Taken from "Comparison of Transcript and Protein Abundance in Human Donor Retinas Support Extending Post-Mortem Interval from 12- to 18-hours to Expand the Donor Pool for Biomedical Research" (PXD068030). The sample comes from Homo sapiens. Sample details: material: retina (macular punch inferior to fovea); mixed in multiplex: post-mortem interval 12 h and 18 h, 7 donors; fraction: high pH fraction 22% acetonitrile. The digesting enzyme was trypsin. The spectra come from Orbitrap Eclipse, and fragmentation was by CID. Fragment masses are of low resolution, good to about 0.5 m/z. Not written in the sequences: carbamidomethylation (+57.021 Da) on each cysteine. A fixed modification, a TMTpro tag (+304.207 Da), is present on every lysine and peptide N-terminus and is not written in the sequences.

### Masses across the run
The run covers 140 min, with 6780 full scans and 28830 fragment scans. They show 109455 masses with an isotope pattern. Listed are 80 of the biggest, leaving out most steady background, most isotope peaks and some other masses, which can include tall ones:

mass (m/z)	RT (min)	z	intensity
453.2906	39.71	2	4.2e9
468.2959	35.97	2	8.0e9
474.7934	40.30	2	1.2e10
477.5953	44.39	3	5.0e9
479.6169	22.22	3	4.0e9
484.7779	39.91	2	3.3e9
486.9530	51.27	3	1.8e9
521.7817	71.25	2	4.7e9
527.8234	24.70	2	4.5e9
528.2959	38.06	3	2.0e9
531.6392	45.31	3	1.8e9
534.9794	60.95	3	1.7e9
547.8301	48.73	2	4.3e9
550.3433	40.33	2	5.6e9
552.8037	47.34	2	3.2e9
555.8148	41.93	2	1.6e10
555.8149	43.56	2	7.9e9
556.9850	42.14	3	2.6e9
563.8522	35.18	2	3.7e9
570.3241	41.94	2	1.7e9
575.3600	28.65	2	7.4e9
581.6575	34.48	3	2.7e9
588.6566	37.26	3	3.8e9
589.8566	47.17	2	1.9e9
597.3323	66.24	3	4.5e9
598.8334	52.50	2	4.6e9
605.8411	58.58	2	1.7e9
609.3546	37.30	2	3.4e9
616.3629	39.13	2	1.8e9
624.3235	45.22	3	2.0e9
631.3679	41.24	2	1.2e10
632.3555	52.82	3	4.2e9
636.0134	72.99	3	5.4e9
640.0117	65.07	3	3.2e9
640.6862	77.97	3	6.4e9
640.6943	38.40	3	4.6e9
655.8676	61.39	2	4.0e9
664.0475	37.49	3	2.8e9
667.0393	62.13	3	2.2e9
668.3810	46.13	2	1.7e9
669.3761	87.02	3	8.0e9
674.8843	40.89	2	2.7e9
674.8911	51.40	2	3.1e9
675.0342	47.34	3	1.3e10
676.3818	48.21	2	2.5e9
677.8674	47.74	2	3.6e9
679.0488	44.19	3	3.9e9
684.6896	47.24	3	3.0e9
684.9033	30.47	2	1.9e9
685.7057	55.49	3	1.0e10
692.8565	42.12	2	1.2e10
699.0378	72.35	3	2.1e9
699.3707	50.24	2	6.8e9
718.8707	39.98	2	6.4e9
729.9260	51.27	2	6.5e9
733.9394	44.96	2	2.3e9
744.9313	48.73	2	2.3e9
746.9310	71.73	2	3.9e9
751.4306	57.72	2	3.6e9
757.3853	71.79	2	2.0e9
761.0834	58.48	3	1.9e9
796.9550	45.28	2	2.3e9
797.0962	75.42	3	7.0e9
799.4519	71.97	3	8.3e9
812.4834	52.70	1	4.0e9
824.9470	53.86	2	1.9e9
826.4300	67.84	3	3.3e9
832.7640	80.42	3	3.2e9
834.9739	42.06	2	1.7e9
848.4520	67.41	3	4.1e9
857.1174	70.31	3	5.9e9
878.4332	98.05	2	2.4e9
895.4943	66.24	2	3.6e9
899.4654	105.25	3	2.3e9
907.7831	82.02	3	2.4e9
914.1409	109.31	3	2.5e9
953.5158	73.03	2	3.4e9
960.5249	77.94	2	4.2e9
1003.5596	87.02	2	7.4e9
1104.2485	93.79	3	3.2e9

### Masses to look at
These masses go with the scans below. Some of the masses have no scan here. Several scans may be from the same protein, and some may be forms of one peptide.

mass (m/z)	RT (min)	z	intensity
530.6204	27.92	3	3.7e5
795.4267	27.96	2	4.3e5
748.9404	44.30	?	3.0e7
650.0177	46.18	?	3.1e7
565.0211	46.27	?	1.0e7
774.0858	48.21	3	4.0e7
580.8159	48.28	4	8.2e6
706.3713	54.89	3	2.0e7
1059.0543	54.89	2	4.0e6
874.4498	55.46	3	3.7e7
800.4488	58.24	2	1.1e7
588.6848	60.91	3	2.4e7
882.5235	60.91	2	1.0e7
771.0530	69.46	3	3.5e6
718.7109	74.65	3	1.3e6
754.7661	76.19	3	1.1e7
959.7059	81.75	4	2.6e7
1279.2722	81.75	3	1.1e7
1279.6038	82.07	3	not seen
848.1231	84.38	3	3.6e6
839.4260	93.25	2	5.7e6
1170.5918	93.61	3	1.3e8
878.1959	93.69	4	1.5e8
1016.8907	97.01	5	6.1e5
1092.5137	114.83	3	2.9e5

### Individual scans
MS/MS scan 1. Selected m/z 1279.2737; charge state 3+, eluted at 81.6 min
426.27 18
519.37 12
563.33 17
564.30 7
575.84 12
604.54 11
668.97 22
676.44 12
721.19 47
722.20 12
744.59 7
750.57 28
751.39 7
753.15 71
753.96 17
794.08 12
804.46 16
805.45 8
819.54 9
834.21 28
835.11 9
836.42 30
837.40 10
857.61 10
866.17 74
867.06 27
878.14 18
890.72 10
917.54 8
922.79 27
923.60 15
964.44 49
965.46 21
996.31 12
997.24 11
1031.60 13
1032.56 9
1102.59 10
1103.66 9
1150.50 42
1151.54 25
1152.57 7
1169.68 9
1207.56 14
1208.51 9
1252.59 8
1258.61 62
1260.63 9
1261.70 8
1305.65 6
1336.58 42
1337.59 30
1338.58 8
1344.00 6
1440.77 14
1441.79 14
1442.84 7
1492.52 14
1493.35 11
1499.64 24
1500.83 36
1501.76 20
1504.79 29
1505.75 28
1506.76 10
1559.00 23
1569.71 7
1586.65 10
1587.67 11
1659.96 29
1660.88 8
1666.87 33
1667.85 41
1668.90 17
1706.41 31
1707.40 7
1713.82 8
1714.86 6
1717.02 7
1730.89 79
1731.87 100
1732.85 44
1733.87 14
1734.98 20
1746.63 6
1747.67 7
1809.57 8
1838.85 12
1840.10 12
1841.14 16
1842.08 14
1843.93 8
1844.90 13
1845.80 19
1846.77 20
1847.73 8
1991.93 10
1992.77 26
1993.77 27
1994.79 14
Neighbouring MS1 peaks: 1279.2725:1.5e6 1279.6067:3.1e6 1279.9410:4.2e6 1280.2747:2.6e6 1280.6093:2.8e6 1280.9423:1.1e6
Match: VDSDDQWGEYSCVFLPEPM(+15.99)GTANIQLHGPPR (prob. 99%)
From: Basigin (BSG, P35613)
Labelled peaks:
  426.27 y4
  519.37 b2
  563.33 y5
  564.30 y5 iso1
  676.44 y6
  753.15 y14++
  804.46 y7
  805.45 y7 iso1
  834.21 y22+++
  836.42 b5
  837.40 b5 iso1
  866.17 y16++
  917.54 y8
  922.79 y17++
  964.44 b6
  965.46 b6 iso1
  996.31 y18++
  1031.60 y9
  1032.56 y9 iso1
  1102.59 y10
  1103.66 y10 iso1
  1150.50 b7
  1151.54 b7 iso1
  1207.56 b8
  1208.51 b8 iso1
  1260.63 y12
  1261.70 y12 iso1
  1336.58 b9
  1337.59 b9 iso1
  1344.00 y24++
  1499.64 b10
  1500.83 y26++
  1504.79 y14
  1505.75 y14 iso1
  1569.71 b11-NH3
  1586.65 b11
  1587.67 b11 iso1
  1713.82 y16-NH3
  1714.86 y16-NH3 iso1
  1717.02 y30++
  1730.89 y16
  1731.87 y16 iso1
  1746.63 b12
  1747.67 b12 iso1
  1843.93 y17
  1845.80 b13
  1846.77 b13 iso1
  1992.77 b14
  1993.77 b14 iso1

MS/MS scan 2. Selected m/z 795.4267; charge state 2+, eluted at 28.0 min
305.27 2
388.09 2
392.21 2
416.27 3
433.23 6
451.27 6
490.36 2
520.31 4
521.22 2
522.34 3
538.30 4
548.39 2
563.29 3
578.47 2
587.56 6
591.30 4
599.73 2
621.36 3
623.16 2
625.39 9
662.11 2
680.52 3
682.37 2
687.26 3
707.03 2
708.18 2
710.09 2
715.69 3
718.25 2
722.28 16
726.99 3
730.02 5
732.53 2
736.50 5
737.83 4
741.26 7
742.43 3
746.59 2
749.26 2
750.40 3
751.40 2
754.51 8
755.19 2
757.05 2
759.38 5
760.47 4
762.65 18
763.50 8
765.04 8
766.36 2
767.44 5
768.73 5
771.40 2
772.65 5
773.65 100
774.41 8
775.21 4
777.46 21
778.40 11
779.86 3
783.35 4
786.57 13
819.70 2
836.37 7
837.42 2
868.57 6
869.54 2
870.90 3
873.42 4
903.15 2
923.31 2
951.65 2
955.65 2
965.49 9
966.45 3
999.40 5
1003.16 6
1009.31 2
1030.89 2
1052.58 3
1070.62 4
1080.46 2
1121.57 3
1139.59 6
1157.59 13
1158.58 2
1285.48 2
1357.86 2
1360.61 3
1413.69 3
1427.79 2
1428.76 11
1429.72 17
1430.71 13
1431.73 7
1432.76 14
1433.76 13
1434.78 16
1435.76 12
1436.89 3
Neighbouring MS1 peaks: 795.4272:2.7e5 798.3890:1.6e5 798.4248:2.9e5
Match: QSAMNESSK (prob. 99%)
From: 5-taurinomethyluridine-[tRNA] synthase subunit MTO1, mitochondrial (MTO1, Q9Y2Z2)
Labelled peaks:
  433.23 b1
  451.27 y1
  538.30 y2
  563.29 a3
  591.30 b3
  625.39 y3
  722.28 b4
  736.50 y4-H2O
  754.51 y4
  786.57 p-H2O++
  836.37 b5
  837.42 b5 iso1
  868.57 y5
  869.54 y5 iso1
  965.49 b6
  966.45 b6 iso1
  1070.62 y7
  1121.57 b8-H2O
  1157.59 y8
  1158.58 y8 iso1

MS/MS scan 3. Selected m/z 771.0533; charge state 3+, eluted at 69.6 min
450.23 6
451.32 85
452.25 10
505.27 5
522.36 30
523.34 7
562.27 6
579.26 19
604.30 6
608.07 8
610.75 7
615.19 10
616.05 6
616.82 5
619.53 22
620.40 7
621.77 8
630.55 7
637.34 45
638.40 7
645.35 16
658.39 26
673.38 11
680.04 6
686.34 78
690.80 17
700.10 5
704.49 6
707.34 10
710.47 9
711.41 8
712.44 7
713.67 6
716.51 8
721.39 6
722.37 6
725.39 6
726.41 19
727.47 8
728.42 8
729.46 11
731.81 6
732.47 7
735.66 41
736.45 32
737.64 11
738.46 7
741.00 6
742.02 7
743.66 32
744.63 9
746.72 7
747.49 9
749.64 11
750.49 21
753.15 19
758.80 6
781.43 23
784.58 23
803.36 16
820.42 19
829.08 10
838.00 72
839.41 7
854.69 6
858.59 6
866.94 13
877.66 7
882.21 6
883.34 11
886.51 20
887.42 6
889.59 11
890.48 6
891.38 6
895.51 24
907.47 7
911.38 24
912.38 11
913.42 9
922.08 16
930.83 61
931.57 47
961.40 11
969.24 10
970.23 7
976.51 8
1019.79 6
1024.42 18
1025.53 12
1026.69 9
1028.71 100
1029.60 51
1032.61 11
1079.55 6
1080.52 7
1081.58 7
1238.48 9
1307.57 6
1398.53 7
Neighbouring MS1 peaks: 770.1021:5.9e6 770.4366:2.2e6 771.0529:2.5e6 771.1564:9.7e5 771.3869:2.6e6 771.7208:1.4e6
Match: CLELSDDTCYLDAK (prob. 99%)
From: Kelch-like protein 36 (KLHL36, Q8N4N3)
Labelled peaks:
  451.32 y1
  452.25 y1 iso1
  522.36 y2
  523.34 y2 iso1
  637.34 y3
  638.40 y3 iso1
  645.35 y8++
  690.80 b9-H2O++
  707.34 b3
  732.47 y4-H2O
  750.49 y4
  781.43 b10++
  803.36 y11++
  820.42 b4
  829.08 b11-H2O++
  838.00 b11++
  886.51 b12-H2O++
  895.51 b12++ or y5-H2O
  907.47 b5
  922.08 b13-H2O++
  930.83 b13++
  1238.48 b8
  1398.53 b9

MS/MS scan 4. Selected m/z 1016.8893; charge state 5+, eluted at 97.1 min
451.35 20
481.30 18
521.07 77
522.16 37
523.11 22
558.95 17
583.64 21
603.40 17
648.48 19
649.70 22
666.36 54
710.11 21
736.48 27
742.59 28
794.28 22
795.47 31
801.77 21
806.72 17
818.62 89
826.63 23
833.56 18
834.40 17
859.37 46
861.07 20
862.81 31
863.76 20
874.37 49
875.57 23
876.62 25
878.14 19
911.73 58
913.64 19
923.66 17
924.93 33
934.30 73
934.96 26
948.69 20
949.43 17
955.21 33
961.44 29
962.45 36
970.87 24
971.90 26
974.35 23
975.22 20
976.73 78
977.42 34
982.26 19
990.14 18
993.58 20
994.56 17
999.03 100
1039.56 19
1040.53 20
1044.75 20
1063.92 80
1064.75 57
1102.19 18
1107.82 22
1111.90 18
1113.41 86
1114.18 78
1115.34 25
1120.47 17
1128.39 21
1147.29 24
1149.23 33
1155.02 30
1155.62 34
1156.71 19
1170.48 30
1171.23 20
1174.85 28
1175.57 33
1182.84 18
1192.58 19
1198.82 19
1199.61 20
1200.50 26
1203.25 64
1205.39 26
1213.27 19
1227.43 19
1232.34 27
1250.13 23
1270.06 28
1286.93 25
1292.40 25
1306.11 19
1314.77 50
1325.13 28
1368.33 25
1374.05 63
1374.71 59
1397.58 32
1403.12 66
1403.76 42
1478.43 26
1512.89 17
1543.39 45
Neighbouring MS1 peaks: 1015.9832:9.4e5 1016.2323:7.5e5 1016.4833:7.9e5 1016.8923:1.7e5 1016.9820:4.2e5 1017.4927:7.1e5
Match: FAESTEISELSHNFVMVNLEDEEEPKDEDFSPDGGYIPR (prob. 99%)
From: Thioredoxin domain-containing protein 12 (TXNDC12, O95881)
Labelled peaks:
  481.30 y9++
  818.62 b12++
  874.37 y8
  961.44 y9
  1149.23 y27+++
  1170.48 b18++
  1192.58 y18++
  1227.43 b19++
  1250.13 y19++
  1314.77 y20++
  1374.05 b30+++
  1403.12 b31+++
  1478.43 b23++
  1543.39 y24++

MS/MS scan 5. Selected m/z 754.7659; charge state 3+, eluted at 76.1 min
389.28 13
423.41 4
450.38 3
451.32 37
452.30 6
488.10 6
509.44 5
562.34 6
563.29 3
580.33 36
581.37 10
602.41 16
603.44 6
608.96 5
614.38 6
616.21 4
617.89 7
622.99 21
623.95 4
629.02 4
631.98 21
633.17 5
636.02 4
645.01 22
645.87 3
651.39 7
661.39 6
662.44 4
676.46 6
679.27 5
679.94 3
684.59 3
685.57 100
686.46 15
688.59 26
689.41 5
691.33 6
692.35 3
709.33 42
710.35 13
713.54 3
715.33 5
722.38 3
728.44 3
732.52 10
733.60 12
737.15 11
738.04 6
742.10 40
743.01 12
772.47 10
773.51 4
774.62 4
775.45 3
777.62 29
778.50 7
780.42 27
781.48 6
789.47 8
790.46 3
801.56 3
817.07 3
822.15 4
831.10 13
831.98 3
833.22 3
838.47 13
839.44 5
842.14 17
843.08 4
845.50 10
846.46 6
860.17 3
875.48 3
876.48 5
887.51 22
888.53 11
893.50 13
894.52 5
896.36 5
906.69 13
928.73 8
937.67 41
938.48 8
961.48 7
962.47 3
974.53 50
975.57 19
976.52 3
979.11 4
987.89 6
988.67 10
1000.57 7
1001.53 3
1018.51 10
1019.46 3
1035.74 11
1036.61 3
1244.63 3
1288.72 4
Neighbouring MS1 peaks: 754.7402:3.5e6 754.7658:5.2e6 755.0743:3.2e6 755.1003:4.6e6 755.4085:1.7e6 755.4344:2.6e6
Match: AAGEVLEPANLLAEEK (prob. 99%)
From: V-type proton ATPase subunit D (ATP6V1D, Q9Y5K8)
Labelled peaks:
  451.32 y1
  452.30 y1 iso1
  562.34 y2-H2O
  580.33 y2
  581.37 y2 iso1
  645.01 y9++
  685.57 b11++
  691.33 y3-H2O
  709.33 y3 or y10++
  732.52 b5
  742.10 b12++
  777.62 b13++
  780.42 y4
  781.48 y4 iso1
  842.14 b14++
  845.50 b6
  846.46 b6 iso1
  875.48 y5-H2O
  876.48 y5-NH3
  893.50 y5
  894.52 y5 iso1
  906.69 b15++
  974.53 b7
  975.57 b7 iso1
  988.67 y6-H2O
  1288.72 y9

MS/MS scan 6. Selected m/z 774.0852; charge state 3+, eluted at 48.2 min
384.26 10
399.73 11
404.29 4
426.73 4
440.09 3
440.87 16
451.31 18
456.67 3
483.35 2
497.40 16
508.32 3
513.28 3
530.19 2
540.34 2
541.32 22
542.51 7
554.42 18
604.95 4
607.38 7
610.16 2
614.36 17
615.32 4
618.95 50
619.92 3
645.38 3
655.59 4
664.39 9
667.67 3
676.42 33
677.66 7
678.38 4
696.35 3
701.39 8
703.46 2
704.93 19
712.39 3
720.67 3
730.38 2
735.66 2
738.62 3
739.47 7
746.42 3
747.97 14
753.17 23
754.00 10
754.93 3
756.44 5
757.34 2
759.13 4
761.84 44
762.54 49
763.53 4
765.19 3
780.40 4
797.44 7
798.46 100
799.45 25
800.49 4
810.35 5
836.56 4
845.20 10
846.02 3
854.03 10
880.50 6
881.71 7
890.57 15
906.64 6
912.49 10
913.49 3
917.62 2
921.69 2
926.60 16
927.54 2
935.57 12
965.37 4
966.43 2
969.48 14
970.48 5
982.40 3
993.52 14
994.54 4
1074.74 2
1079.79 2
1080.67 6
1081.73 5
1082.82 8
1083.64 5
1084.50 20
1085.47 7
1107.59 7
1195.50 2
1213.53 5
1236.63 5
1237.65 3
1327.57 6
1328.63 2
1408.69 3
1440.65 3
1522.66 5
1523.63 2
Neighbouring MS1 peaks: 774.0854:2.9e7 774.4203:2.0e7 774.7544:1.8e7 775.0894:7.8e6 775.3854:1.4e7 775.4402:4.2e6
Match: VHPEIINEN(+0.98)GNPSYK (prob. 98%)
From: Thioredoxin domain-containing protein 12 (TXNDC12, O95881)
Labelled peaks:
  384.26 b4++
  399.73 y4++
  404.29 b1
  440.87 b5++
  451.31 y1
  497.40 b6++
  541.32 b2
  542.51 b2 iso1
  554.42 b7++
  607.38 y8++
  614.36 y2
  615.32 y2 iso1
  618.95 b8++
  664.39 y9++
  676.42 b9++
  701.39 y3
  704.93 b10++
  761.84 b11++
  780.40 y4-H2O
  798.46 y4
  799.45 y4 iso1
  810.35 b12++
  845.20 b13-H2O++
  854.03 b13++
  880.50 b5
  890.57 y13++
  912.49 y5
  913.49 y5 iso1
  926.60 b14-H2O++
  935.57 b14++
  969.48 y6
  970.48 y6 iso1
  993.52 b6
  994.54 b6 iso1
  1084.50 y7
  1085.47 y7 iso1
  1107.59 b7
  1213.53 y8
  1236.63 b8
  1237.65 b8 iso1
  1327.57 y9
  1328.63 y9 iso1
  1408.69 b10
  1440.65 y10

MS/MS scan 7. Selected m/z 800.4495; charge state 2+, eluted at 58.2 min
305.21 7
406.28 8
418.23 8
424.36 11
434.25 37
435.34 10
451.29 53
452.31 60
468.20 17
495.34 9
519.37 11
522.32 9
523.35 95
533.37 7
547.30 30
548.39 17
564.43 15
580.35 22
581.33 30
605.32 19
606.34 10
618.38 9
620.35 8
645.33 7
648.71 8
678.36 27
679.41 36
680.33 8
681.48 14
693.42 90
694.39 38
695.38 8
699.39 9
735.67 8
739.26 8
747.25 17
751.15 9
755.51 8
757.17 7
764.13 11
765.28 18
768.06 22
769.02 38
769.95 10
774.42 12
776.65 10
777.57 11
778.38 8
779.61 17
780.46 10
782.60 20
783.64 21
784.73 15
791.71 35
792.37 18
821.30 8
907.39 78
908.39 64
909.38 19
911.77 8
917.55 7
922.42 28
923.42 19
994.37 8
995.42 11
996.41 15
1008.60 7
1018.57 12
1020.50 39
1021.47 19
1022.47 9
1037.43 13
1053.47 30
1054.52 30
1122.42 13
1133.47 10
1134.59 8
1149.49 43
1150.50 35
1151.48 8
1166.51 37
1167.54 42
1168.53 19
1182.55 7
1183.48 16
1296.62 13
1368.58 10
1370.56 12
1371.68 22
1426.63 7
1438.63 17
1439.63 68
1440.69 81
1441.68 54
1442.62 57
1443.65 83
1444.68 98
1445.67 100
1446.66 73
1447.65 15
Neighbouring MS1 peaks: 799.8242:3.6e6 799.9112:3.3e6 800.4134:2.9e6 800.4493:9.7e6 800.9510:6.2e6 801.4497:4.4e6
Match: EIMNDLEK (prob. 99%)
From: DNA mismatch repair protein Msh2 (MSH2, P43246)
Labelled peaks:
  406.28 a1
  434.25 b1
  435.34 b1 iso1
  451.29 y1
  519.37 a2
  547.30 b2
  580.35 y2
  678.36 b3
  693.42 y3
  694.39 y3 iso1
  774.42 b4-H2O
  791.71 p-H2O++
  792.37 b4
  907.39 b5
  922.42 y5
  923.42 y5 iso1
  1020.50 b6
  1021.47 b6 iso1
  1053.47 y6
  1149.49 b7
  1150.50 b7 iso1
  1166.51 y7

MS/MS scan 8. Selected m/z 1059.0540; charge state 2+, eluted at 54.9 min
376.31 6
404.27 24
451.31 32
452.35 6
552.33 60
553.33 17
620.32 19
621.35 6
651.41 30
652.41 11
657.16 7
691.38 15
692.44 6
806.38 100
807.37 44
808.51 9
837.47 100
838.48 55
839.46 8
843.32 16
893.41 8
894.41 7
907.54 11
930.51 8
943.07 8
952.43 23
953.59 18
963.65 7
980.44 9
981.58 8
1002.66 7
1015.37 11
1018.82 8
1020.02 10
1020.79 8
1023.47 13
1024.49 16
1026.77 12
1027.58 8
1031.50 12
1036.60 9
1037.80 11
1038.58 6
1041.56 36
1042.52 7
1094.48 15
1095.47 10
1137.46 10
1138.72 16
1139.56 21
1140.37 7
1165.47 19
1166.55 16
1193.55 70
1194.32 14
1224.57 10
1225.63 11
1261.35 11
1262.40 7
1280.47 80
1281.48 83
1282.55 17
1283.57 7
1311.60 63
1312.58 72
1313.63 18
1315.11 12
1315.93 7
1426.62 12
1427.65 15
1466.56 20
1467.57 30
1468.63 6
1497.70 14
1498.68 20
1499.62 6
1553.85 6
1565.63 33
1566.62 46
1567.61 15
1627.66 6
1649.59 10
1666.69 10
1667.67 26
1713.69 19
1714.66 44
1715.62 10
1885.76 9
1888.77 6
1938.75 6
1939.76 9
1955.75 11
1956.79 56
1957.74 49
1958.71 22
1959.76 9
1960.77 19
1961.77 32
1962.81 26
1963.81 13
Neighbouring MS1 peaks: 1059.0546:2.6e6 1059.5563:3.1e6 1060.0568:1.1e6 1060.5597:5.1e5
Match: VSEADSSNADWVTK (prob. 99%)
From: Complement factor B (CFB, P00751)
Labelled peaks:
  376.31 a1
  404.27 b1
  451.31 y1
  452.35 y1 iso1
  552.33 y2
  553.33 y2 iso1
  620.32 b3
  621.35 b3 iso1
  651.41 y3
  652.41 y3 iso1
  691.38 b4
  692.44 b4 iso1
  806.38 b5
  807.37 b5 iso1
  837.47 y4
  838.48 y4 iso1
  893.41 b6
  952.43 y5
  953.59 y5 iso1
  980.44 b7
  1023.47 y6
  1094.48 b8
  1095.47 b8 iso1
  1137.46 y7 or a9
  1165.47 b9
  1166.55 b9 iso1
  1224.57 y8
  1280.47 b10
  1311.60 y9
  1426.62 y10
  1466.56 b11
  1497.70 y11
  1565.63 b12
  1666.69 b13
  1713.69 y13

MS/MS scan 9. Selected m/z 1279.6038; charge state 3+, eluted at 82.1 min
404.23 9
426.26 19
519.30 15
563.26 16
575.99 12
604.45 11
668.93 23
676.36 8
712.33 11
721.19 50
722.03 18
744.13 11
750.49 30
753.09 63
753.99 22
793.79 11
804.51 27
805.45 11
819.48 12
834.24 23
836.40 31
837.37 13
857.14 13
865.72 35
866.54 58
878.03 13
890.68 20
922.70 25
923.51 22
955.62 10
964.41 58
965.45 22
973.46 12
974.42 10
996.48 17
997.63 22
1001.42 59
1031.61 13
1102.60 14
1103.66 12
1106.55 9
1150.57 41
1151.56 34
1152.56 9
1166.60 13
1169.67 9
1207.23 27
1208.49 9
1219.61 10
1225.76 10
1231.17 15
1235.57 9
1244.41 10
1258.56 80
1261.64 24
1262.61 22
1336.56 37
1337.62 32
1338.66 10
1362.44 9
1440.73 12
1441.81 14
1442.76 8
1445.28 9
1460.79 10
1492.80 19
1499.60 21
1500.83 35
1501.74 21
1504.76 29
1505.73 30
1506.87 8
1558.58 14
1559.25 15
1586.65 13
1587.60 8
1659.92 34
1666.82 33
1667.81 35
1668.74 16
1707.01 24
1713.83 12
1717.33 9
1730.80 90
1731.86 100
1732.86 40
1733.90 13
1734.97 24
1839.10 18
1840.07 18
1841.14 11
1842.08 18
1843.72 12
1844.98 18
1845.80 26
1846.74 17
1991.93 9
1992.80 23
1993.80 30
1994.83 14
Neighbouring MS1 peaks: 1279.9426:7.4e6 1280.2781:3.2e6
Match: VDSDDQWGEYSCVFLPEPM(+15.99)GTAN(+0.98)IQLHGPPR (prob. 40%) / VDSDDQWGEYSCVFLPEP(+15.99)MGTAN(+0.98)IQLHGPPR (prob. 5%) / VDSDDQWGEYSCVFLPEPM(+15.99)GTANIQ(+0.98)LHGPPR (prob. 5%) / another sequence or form (prob. 50%)
From: Basigin (BSG, P35613), if the peptide is right
Labelled peaks (top candidate):
  404.23 b1
  426.26 y4
  519.30 b2
  563.26 y5
  676.36 y6
  804.51 y7
  805.45 y7 iso1
  836.40 b5
  837.37 b5 iso1
  866.54 y16++
  964.41 b6
  965.45 b6 iso1
  996.48 y18++
  1001.42 y26+++
  1150.57 b7
  1151.56 b7 iso1
  1166.60 b17++
  1169.67 y21++
  1261.64 y12
  1262.61 y12 iso1
  1336.56 b9
  1337.62 b9 iso1
  1460.79 b23++
  1499.60 b10
  1505.73 y14
  1506.87 y14 iso1
  1558.58 y27++ or a11
  1586.65 b11
  1587.60 b11 iso1
  1659.92 y29++
  1713.83 y16-H2O
  1717.33 y30++
  1734.97 b28++
  1844.98 y17
  1845.80 b13
  1846.74 b13 iso1
  1991.93 y18
  1992.80 b14
  1993.80 b14 iso1

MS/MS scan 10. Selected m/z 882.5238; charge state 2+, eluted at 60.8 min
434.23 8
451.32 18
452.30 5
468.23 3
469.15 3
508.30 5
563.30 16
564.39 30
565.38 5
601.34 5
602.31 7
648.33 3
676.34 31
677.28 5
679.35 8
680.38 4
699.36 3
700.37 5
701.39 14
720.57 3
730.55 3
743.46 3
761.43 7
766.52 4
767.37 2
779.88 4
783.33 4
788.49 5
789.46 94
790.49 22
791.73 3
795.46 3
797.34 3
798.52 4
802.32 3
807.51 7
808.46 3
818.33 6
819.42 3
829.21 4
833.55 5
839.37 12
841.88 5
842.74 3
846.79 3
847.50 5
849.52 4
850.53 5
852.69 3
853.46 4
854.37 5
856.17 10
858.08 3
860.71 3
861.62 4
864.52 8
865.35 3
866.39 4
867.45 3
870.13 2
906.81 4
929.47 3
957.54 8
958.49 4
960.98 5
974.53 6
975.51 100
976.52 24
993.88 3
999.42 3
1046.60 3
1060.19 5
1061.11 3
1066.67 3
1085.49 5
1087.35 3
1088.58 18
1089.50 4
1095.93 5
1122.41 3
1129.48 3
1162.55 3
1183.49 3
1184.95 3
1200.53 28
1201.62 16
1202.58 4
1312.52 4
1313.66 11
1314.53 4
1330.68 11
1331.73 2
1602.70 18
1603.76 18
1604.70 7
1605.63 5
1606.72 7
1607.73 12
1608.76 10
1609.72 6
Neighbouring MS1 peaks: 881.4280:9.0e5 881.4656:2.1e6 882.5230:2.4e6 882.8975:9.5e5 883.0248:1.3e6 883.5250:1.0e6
Match: EELLPAQDIK (prob. 99%)
From: Complement factor B (CFB, P00751)
Labelled peaks:
  451.32 y1
  452.30 y1 iso1
  563.30 b2
  564.39 y2
  565.38 y2 iso1
  648.33 a3
  676.34 b3
  677.28 b3 iso1
  679.35 y3
  680.38 y3 iso1
  761.43 a4
  789.46 b4
  790.49 b4 iso1
  807.51 y4
  808.46 y4 iso1
  929.47 a6
  975.51 y6
  976.52 y6 iso1
  1085.49 b7
  1088.58 y7
  1089.50 y7 iso1
  1200.53 b8
  1313.66 b9
  1314.53 b9 iso1
  1330.68 y9
  1331.73 y9 iso1

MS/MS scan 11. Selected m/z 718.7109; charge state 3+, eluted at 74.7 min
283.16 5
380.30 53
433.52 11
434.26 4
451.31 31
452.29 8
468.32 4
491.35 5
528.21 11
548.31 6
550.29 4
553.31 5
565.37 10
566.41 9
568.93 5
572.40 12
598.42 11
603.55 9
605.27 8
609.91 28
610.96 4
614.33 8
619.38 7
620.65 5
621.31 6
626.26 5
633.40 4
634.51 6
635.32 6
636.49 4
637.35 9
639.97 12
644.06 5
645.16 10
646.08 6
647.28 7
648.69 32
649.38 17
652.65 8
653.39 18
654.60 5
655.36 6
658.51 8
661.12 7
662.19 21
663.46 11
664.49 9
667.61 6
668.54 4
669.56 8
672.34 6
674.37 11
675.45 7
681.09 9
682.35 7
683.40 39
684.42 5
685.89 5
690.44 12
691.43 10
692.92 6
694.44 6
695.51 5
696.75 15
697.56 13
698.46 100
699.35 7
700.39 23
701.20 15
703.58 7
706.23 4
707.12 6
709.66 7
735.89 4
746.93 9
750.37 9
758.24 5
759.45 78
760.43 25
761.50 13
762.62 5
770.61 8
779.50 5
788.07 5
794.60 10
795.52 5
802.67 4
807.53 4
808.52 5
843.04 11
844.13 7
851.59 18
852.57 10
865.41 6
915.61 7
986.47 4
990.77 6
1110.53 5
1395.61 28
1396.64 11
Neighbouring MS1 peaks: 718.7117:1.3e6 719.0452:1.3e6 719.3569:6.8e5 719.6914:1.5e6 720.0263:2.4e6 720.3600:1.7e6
Match: DLYPDSDWVPPPPPVR (prob. 90%)
From: RNA-binding protein 15 (RBM15, Q96T37)
Labelled peaks:
  380.30 y7++
  451.31 y4-NH3
  452.29 y4-NH3 iso1
  468.32 y4
  548.31 y5-NH3
  565.37 y5
  639.97 b8-H2O++
  648.69 b8++
  662.19 y6
  698.46 b9++
  746.93 b10++
  759.45 y7
  760.43 y7 iso1
  1110.53 b7
  1395.61 b9
  1396.64 b9 iso1

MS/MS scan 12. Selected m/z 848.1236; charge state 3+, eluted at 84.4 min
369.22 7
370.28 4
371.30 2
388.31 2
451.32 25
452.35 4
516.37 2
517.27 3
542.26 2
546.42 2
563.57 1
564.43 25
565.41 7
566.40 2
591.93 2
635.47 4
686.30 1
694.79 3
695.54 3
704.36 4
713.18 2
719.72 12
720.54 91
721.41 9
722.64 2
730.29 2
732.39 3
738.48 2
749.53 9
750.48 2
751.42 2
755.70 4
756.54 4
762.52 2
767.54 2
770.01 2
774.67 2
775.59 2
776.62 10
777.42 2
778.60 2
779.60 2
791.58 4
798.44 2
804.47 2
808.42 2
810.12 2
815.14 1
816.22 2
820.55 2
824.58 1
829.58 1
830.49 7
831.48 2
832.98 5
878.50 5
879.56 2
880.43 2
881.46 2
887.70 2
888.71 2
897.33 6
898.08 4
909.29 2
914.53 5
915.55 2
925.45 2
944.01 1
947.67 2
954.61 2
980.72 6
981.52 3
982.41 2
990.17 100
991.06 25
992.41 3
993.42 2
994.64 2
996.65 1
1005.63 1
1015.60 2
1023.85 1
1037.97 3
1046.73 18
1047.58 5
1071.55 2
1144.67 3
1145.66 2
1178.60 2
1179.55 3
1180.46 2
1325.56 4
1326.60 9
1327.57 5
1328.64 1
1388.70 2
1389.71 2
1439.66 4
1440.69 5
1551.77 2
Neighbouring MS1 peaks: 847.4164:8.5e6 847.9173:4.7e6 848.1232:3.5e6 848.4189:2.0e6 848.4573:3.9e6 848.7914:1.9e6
Match: LDGNPITEDEYLENALK (prob. 90%)
From: Guanylate-binding protein 4 (GBP4, Q96PP9)
Labelled peaks:
  451.32 y1
  452.35 y1 iso1
  564.43 y2
  565.41 y2 iso1
  635.47 y3
  704.36 b4
  749.53 y4
  750.48 y4 iso1
  776.62 b11++
  832.98 b12++
  878.50 y5
  879.56 y5 iso1
  914.53 b6
  915.55 b6 iso1
  990.17 b15++
  1015.60 b7
  1046.73 b16++
  1144.67 b8
  1145.66 b8 iso1
  1388.70 b10
  1389.71 b10 iso1
  1551.77 b11

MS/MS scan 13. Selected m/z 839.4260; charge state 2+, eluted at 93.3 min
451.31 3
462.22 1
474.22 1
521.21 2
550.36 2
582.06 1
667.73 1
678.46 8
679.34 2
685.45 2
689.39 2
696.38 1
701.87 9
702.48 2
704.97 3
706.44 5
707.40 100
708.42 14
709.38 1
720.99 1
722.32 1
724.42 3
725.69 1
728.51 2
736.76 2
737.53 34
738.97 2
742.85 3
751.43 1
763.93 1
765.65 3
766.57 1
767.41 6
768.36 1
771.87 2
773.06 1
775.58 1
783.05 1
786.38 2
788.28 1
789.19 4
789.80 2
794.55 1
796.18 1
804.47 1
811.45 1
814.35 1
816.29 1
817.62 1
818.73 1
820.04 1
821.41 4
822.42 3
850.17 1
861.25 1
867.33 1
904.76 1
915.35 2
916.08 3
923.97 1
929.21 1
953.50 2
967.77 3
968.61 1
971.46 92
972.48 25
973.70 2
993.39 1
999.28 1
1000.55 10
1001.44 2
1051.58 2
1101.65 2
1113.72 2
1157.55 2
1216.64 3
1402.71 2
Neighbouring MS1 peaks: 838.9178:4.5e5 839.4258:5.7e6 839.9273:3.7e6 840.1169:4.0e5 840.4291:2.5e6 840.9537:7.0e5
Match: SESVPPVTDWAW (prob. 99%)
From: Basigin (BSG, P35613)
Labelled peaks:
  521.21 b2
  678.46 y5
  689.39 b4-H2O
  707.40 b4
  708.42 b4 iso1
  786.38 b5-H2O
  971.46 y8
  972.48 y8 iso1
  1000.55 b7
  1001.44 b7 iso1
  1101.65 b8
  1157.55 y10
  1216.64 b9
  1402.71 b10

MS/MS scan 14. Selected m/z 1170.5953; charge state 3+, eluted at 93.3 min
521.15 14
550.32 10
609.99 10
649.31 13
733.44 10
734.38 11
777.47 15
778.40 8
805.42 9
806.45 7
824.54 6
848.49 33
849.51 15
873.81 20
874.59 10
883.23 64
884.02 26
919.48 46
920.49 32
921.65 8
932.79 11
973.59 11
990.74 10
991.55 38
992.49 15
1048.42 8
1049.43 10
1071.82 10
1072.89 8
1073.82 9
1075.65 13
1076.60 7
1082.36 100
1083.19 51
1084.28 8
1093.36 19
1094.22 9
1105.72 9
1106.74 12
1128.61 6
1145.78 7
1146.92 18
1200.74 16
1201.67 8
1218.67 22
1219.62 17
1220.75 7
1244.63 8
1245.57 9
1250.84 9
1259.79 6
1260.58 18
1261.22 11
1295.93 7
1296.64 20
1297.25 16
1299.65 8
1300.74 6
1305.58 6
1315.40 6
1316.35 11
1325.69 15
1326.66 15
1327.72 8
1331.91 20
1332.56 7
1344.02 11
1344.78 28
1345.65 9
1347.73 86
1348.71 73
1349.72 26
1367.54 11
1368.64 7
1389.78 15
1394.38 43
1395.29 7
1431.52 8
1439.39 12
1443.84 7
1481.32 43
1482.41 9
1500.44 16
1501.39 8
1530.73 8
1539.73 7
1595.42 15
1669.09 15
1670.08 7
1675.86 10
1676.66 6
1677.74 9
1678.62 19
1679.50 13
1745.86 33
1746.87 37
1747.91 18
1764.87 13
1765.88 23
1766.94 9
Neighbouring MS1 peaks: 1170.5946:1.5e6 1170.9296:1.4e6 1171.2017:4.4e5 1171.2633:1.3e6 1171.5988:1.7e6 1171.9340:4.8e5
Match: DSVGAASVNLEPSDVPQDVYSGVAAQVEVFR (prob. 99%)
From: DNA-directed RNA polymerase, mitochondrial (POLRMT, O00411)
Labelled peaks:
  550.32 y4
  649.31 y5
  734.38 b5
  777.47 y6
  778.40 y6 iso1
  805.42 b6
  848.49 y7
  849.51 y7 iso1
  883.23 y16++
  919.48 y8
  920.49 y8 iso1
  932.79 y17++
  973.59 b8-H2O
  991.55 b8
  992.49 b8 iso1
  1075.65 y10
  1076.60 y10 iso1
  1082.36 y20++
  1093.36 b19++
  1105.72 b9
  1200.74 b10-H2O
  1218.67 b10
  1219.62 b10 iso1
  1260.58 y23++
  1325.69 y12
  1326.66 y12 iso1
  1331.91 b24++
  1347.73 b11
  1348.71 b11 iso1
  1443.84 y28-H2O++
  1539.73 y14
  1745.86 b15
  1746.87 b15 iso1
  1764.87 y16

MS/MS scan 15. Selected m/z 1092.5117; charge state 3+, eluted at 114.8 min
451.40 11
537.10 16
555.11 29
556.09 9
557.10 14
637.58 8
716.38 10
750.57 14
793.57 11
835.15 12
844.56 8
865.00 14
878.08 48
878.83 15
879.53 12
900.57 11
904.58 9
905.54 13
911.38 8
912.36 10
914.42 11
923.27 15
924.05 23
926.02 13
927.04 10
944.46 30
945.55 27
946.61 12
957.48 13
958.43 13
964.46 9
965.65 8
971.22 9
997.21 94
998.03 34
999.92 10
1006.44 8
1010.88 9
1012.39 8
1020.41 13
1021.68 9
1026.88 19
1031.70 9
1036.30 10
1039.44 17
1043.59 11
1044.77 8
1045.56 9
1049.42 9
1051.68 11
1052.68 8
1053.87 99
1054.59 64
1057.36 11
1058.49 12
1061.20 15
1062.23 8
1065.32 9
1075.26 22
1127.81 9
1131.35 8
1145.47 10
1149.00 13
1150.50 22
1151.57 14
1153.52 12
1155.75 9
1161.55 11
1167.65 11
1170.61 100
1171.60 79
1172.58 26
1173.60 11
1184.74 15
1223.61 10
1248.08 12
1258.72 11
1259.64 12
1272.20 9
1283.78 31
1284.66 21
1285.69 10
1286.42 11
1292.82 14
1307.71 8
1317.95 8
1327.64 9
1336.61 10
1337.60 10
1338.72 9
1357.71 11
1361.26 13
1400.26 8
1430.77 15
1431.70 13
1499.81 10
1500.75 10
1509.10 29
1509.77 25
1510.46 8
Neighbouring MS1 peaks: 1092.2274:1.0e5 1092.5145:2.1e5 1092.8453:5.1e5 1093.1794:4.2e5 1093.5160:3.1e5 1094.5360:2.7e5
Compared with scan 1, this peptide measures about 560.29 Da lighter. The peaks in common include that scan's b6, b7 and b9. Shifted by that mass: scan 1's y14 to 944.46 (y9 here), y16 to 1170.61 (y11 here), y17 to 1283.78 (y12 here).
Match: VDSDDQWGEYSCVFLPEPMGTANIQL (prob. 90%)
From: Basigin (BSG, P35613)
Labelled peaks:
  716.38 y7
  944.46 y9
  964.46 b6
  997.21 b14++
  1053.87 b15++
  1150.50 b7
  1151.57 b7 iso1
  1170.61 y11
  1171.60 y11 iso1
  1283.78 y12
  1284.66 y12 iso1
  1336.61 b9
  1337.60 b9 iso1
  1430.77 y13
  1431.70 y13 iso1
  1499.81 b10 or b24-H2O++

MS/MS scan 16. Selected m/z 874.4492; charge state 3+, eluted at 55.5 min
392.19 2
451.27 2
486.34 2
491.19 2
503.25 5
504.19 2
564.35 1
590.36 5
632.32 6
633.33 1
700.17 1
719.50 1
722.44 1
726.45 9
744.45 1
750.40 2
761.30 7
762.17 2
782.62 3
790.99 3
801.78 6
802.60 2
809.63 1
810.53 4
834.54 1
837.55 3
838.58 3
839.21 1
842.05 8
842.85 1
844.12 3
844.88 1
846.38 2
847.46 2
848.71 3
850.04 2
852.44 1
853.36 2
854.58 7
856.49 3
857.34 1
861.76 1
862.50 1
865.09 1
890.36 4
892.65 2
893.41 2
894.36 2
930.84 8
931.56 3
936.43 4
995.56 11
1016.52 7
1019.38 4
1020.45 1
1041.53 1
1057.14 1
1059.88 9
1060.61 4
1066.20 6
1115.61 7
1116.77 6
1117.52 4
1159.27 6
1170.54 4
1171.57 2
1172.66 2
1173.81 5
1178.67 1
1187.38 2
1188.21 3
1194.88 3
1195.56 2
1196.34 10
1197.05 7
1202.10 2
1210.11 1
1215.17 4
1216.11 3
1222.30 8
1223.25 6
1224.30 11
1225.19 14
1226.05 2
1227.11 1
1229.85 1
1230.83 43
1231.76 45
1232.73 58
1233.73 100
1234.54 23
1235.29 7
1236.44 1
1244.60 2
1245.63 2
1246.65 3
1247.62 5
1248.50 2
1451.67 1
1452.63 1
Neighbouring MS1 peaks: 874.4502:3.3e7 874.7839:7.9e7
Match: SVVCSGFEKEEEENLTR (prob. 99%)
From: Cx9C motif-containing protein 4 (CMC4, P56277)
Labelled peaks:
  392.19 b1
  491.19 b2
  503.25 y4
  504.19 y4 iso1
  590.36 b3
  632.32 y5
  633.33 y5 iso1
  726.45 y9++
  750.40 b4
  761.30 y6
  762.17 y6 iso1
  790.99 y10++
  837.55 b5
  890.36 y7
  894.36 b6
  930.84 b11++
  936.43 y13++
  995.56 b12++
  1016.52 y14++
  1019.38 y8
  1020.45 y8 iso1
  1059.88 b13++
  1066.20 y15++
  1115.61 y16++
  1170.54 b8
  1171.57 b8 iso1
  1173.81 b15++
  1224.30 b16++

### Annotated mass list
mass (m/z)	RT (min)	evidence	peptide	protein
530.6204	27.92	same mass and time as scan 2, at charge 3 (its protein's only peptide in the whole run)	QSAMNESSK	MTO1 (rests on one peptide)
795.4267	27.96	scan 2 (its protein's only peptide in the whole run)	QSAMNESSK	MTO1 (rests on one peptide)
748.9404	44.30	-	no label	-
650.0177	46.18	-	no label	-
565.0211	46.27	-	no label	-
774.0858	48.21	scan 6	VHPEIINEN(+0.98)GNPSYK	TXNDC12
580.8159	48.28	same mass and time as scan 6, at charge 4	VHPEIINEN(+0.98)GNPSYK	TXNDC12
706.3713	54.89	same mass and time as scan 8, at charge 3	VSEADSSNADWVTK	CFB
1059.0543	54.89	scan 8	VSEADSSNADWVTK	CFB
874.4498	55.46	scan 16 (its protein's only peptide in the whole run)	SVVCSGFEKEEEENLTR	CMC4 (rests on one peptide)
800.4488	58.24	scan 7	EIMNDLEK	MSH2
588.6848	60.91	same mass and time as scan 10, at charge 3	EELLPAQDIK	CFB
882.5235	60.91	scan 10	EELLPAQDIK	CFB
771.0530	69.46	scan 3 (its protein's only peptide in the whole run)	CLELSDDTCYLDAK	KLHL36 (rests on one peptide)
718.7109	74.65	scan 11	DLYPDSDWVPPPPPVR	RBM15
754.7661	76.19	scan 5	AAGEVLEPANLLAEEK	ATP6V1D
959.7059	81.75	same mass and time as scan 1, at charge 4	VDSDDQWGEYSCVFLPEPM(+15.99)GTANIQLHGPPR	BSG
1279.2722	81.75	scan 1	VDSDDQWGEYSCVFLPEPM(+15.99)GTANIQLHGPPR	BSG
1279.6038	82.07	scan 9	VDSDDQWGEYSCVFLPEPM(+15.99)GTAN(+0.98)IQLHGPPR (only a guess)	BSG, if the peptide is right
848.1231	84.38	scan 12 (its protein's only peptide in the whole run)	LDGNPITEDEYLENALK	GBP4 (rests on one peptide)
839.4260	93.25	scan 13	SESVPPVTDWAW	BSG
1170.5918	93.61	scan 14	DSVGAASVNLEPSDVPQDVYSGVAAQVEVFR	POLRMT
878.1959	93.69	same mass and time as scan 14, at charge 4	DSVGAASVNLEPSDVPQDVYSGVAAQVEVFR	POLRMT
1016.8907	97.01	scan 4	FAESTEISELSHNFVMVNLEDEEEPKDEDFSPDGGYIPR	TXNDC12
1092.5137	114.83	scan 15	VDSDDQWGEYSCVFLPEPMGTANIQL	BSG

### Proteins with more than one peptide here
- Scans 1, 13 and 15: 3 peptides of Basigin (BSG, P35613). These scans cover residues 192-222 and 244-255 of its 385 residues. Scan 9 may belong here too.
- Scans 4 and 6: 2 peptides of Thioredoxin domain-containing protein 12 (TXNDC12, O95881). These scans cover residues 76-114 and 124-138 of its 172 residues.
- Scans 8 and 10: 2 peptides of Complement factor B (CFB, P00751). These scans cover residues 324-337 and 620-629 of its 764 residues.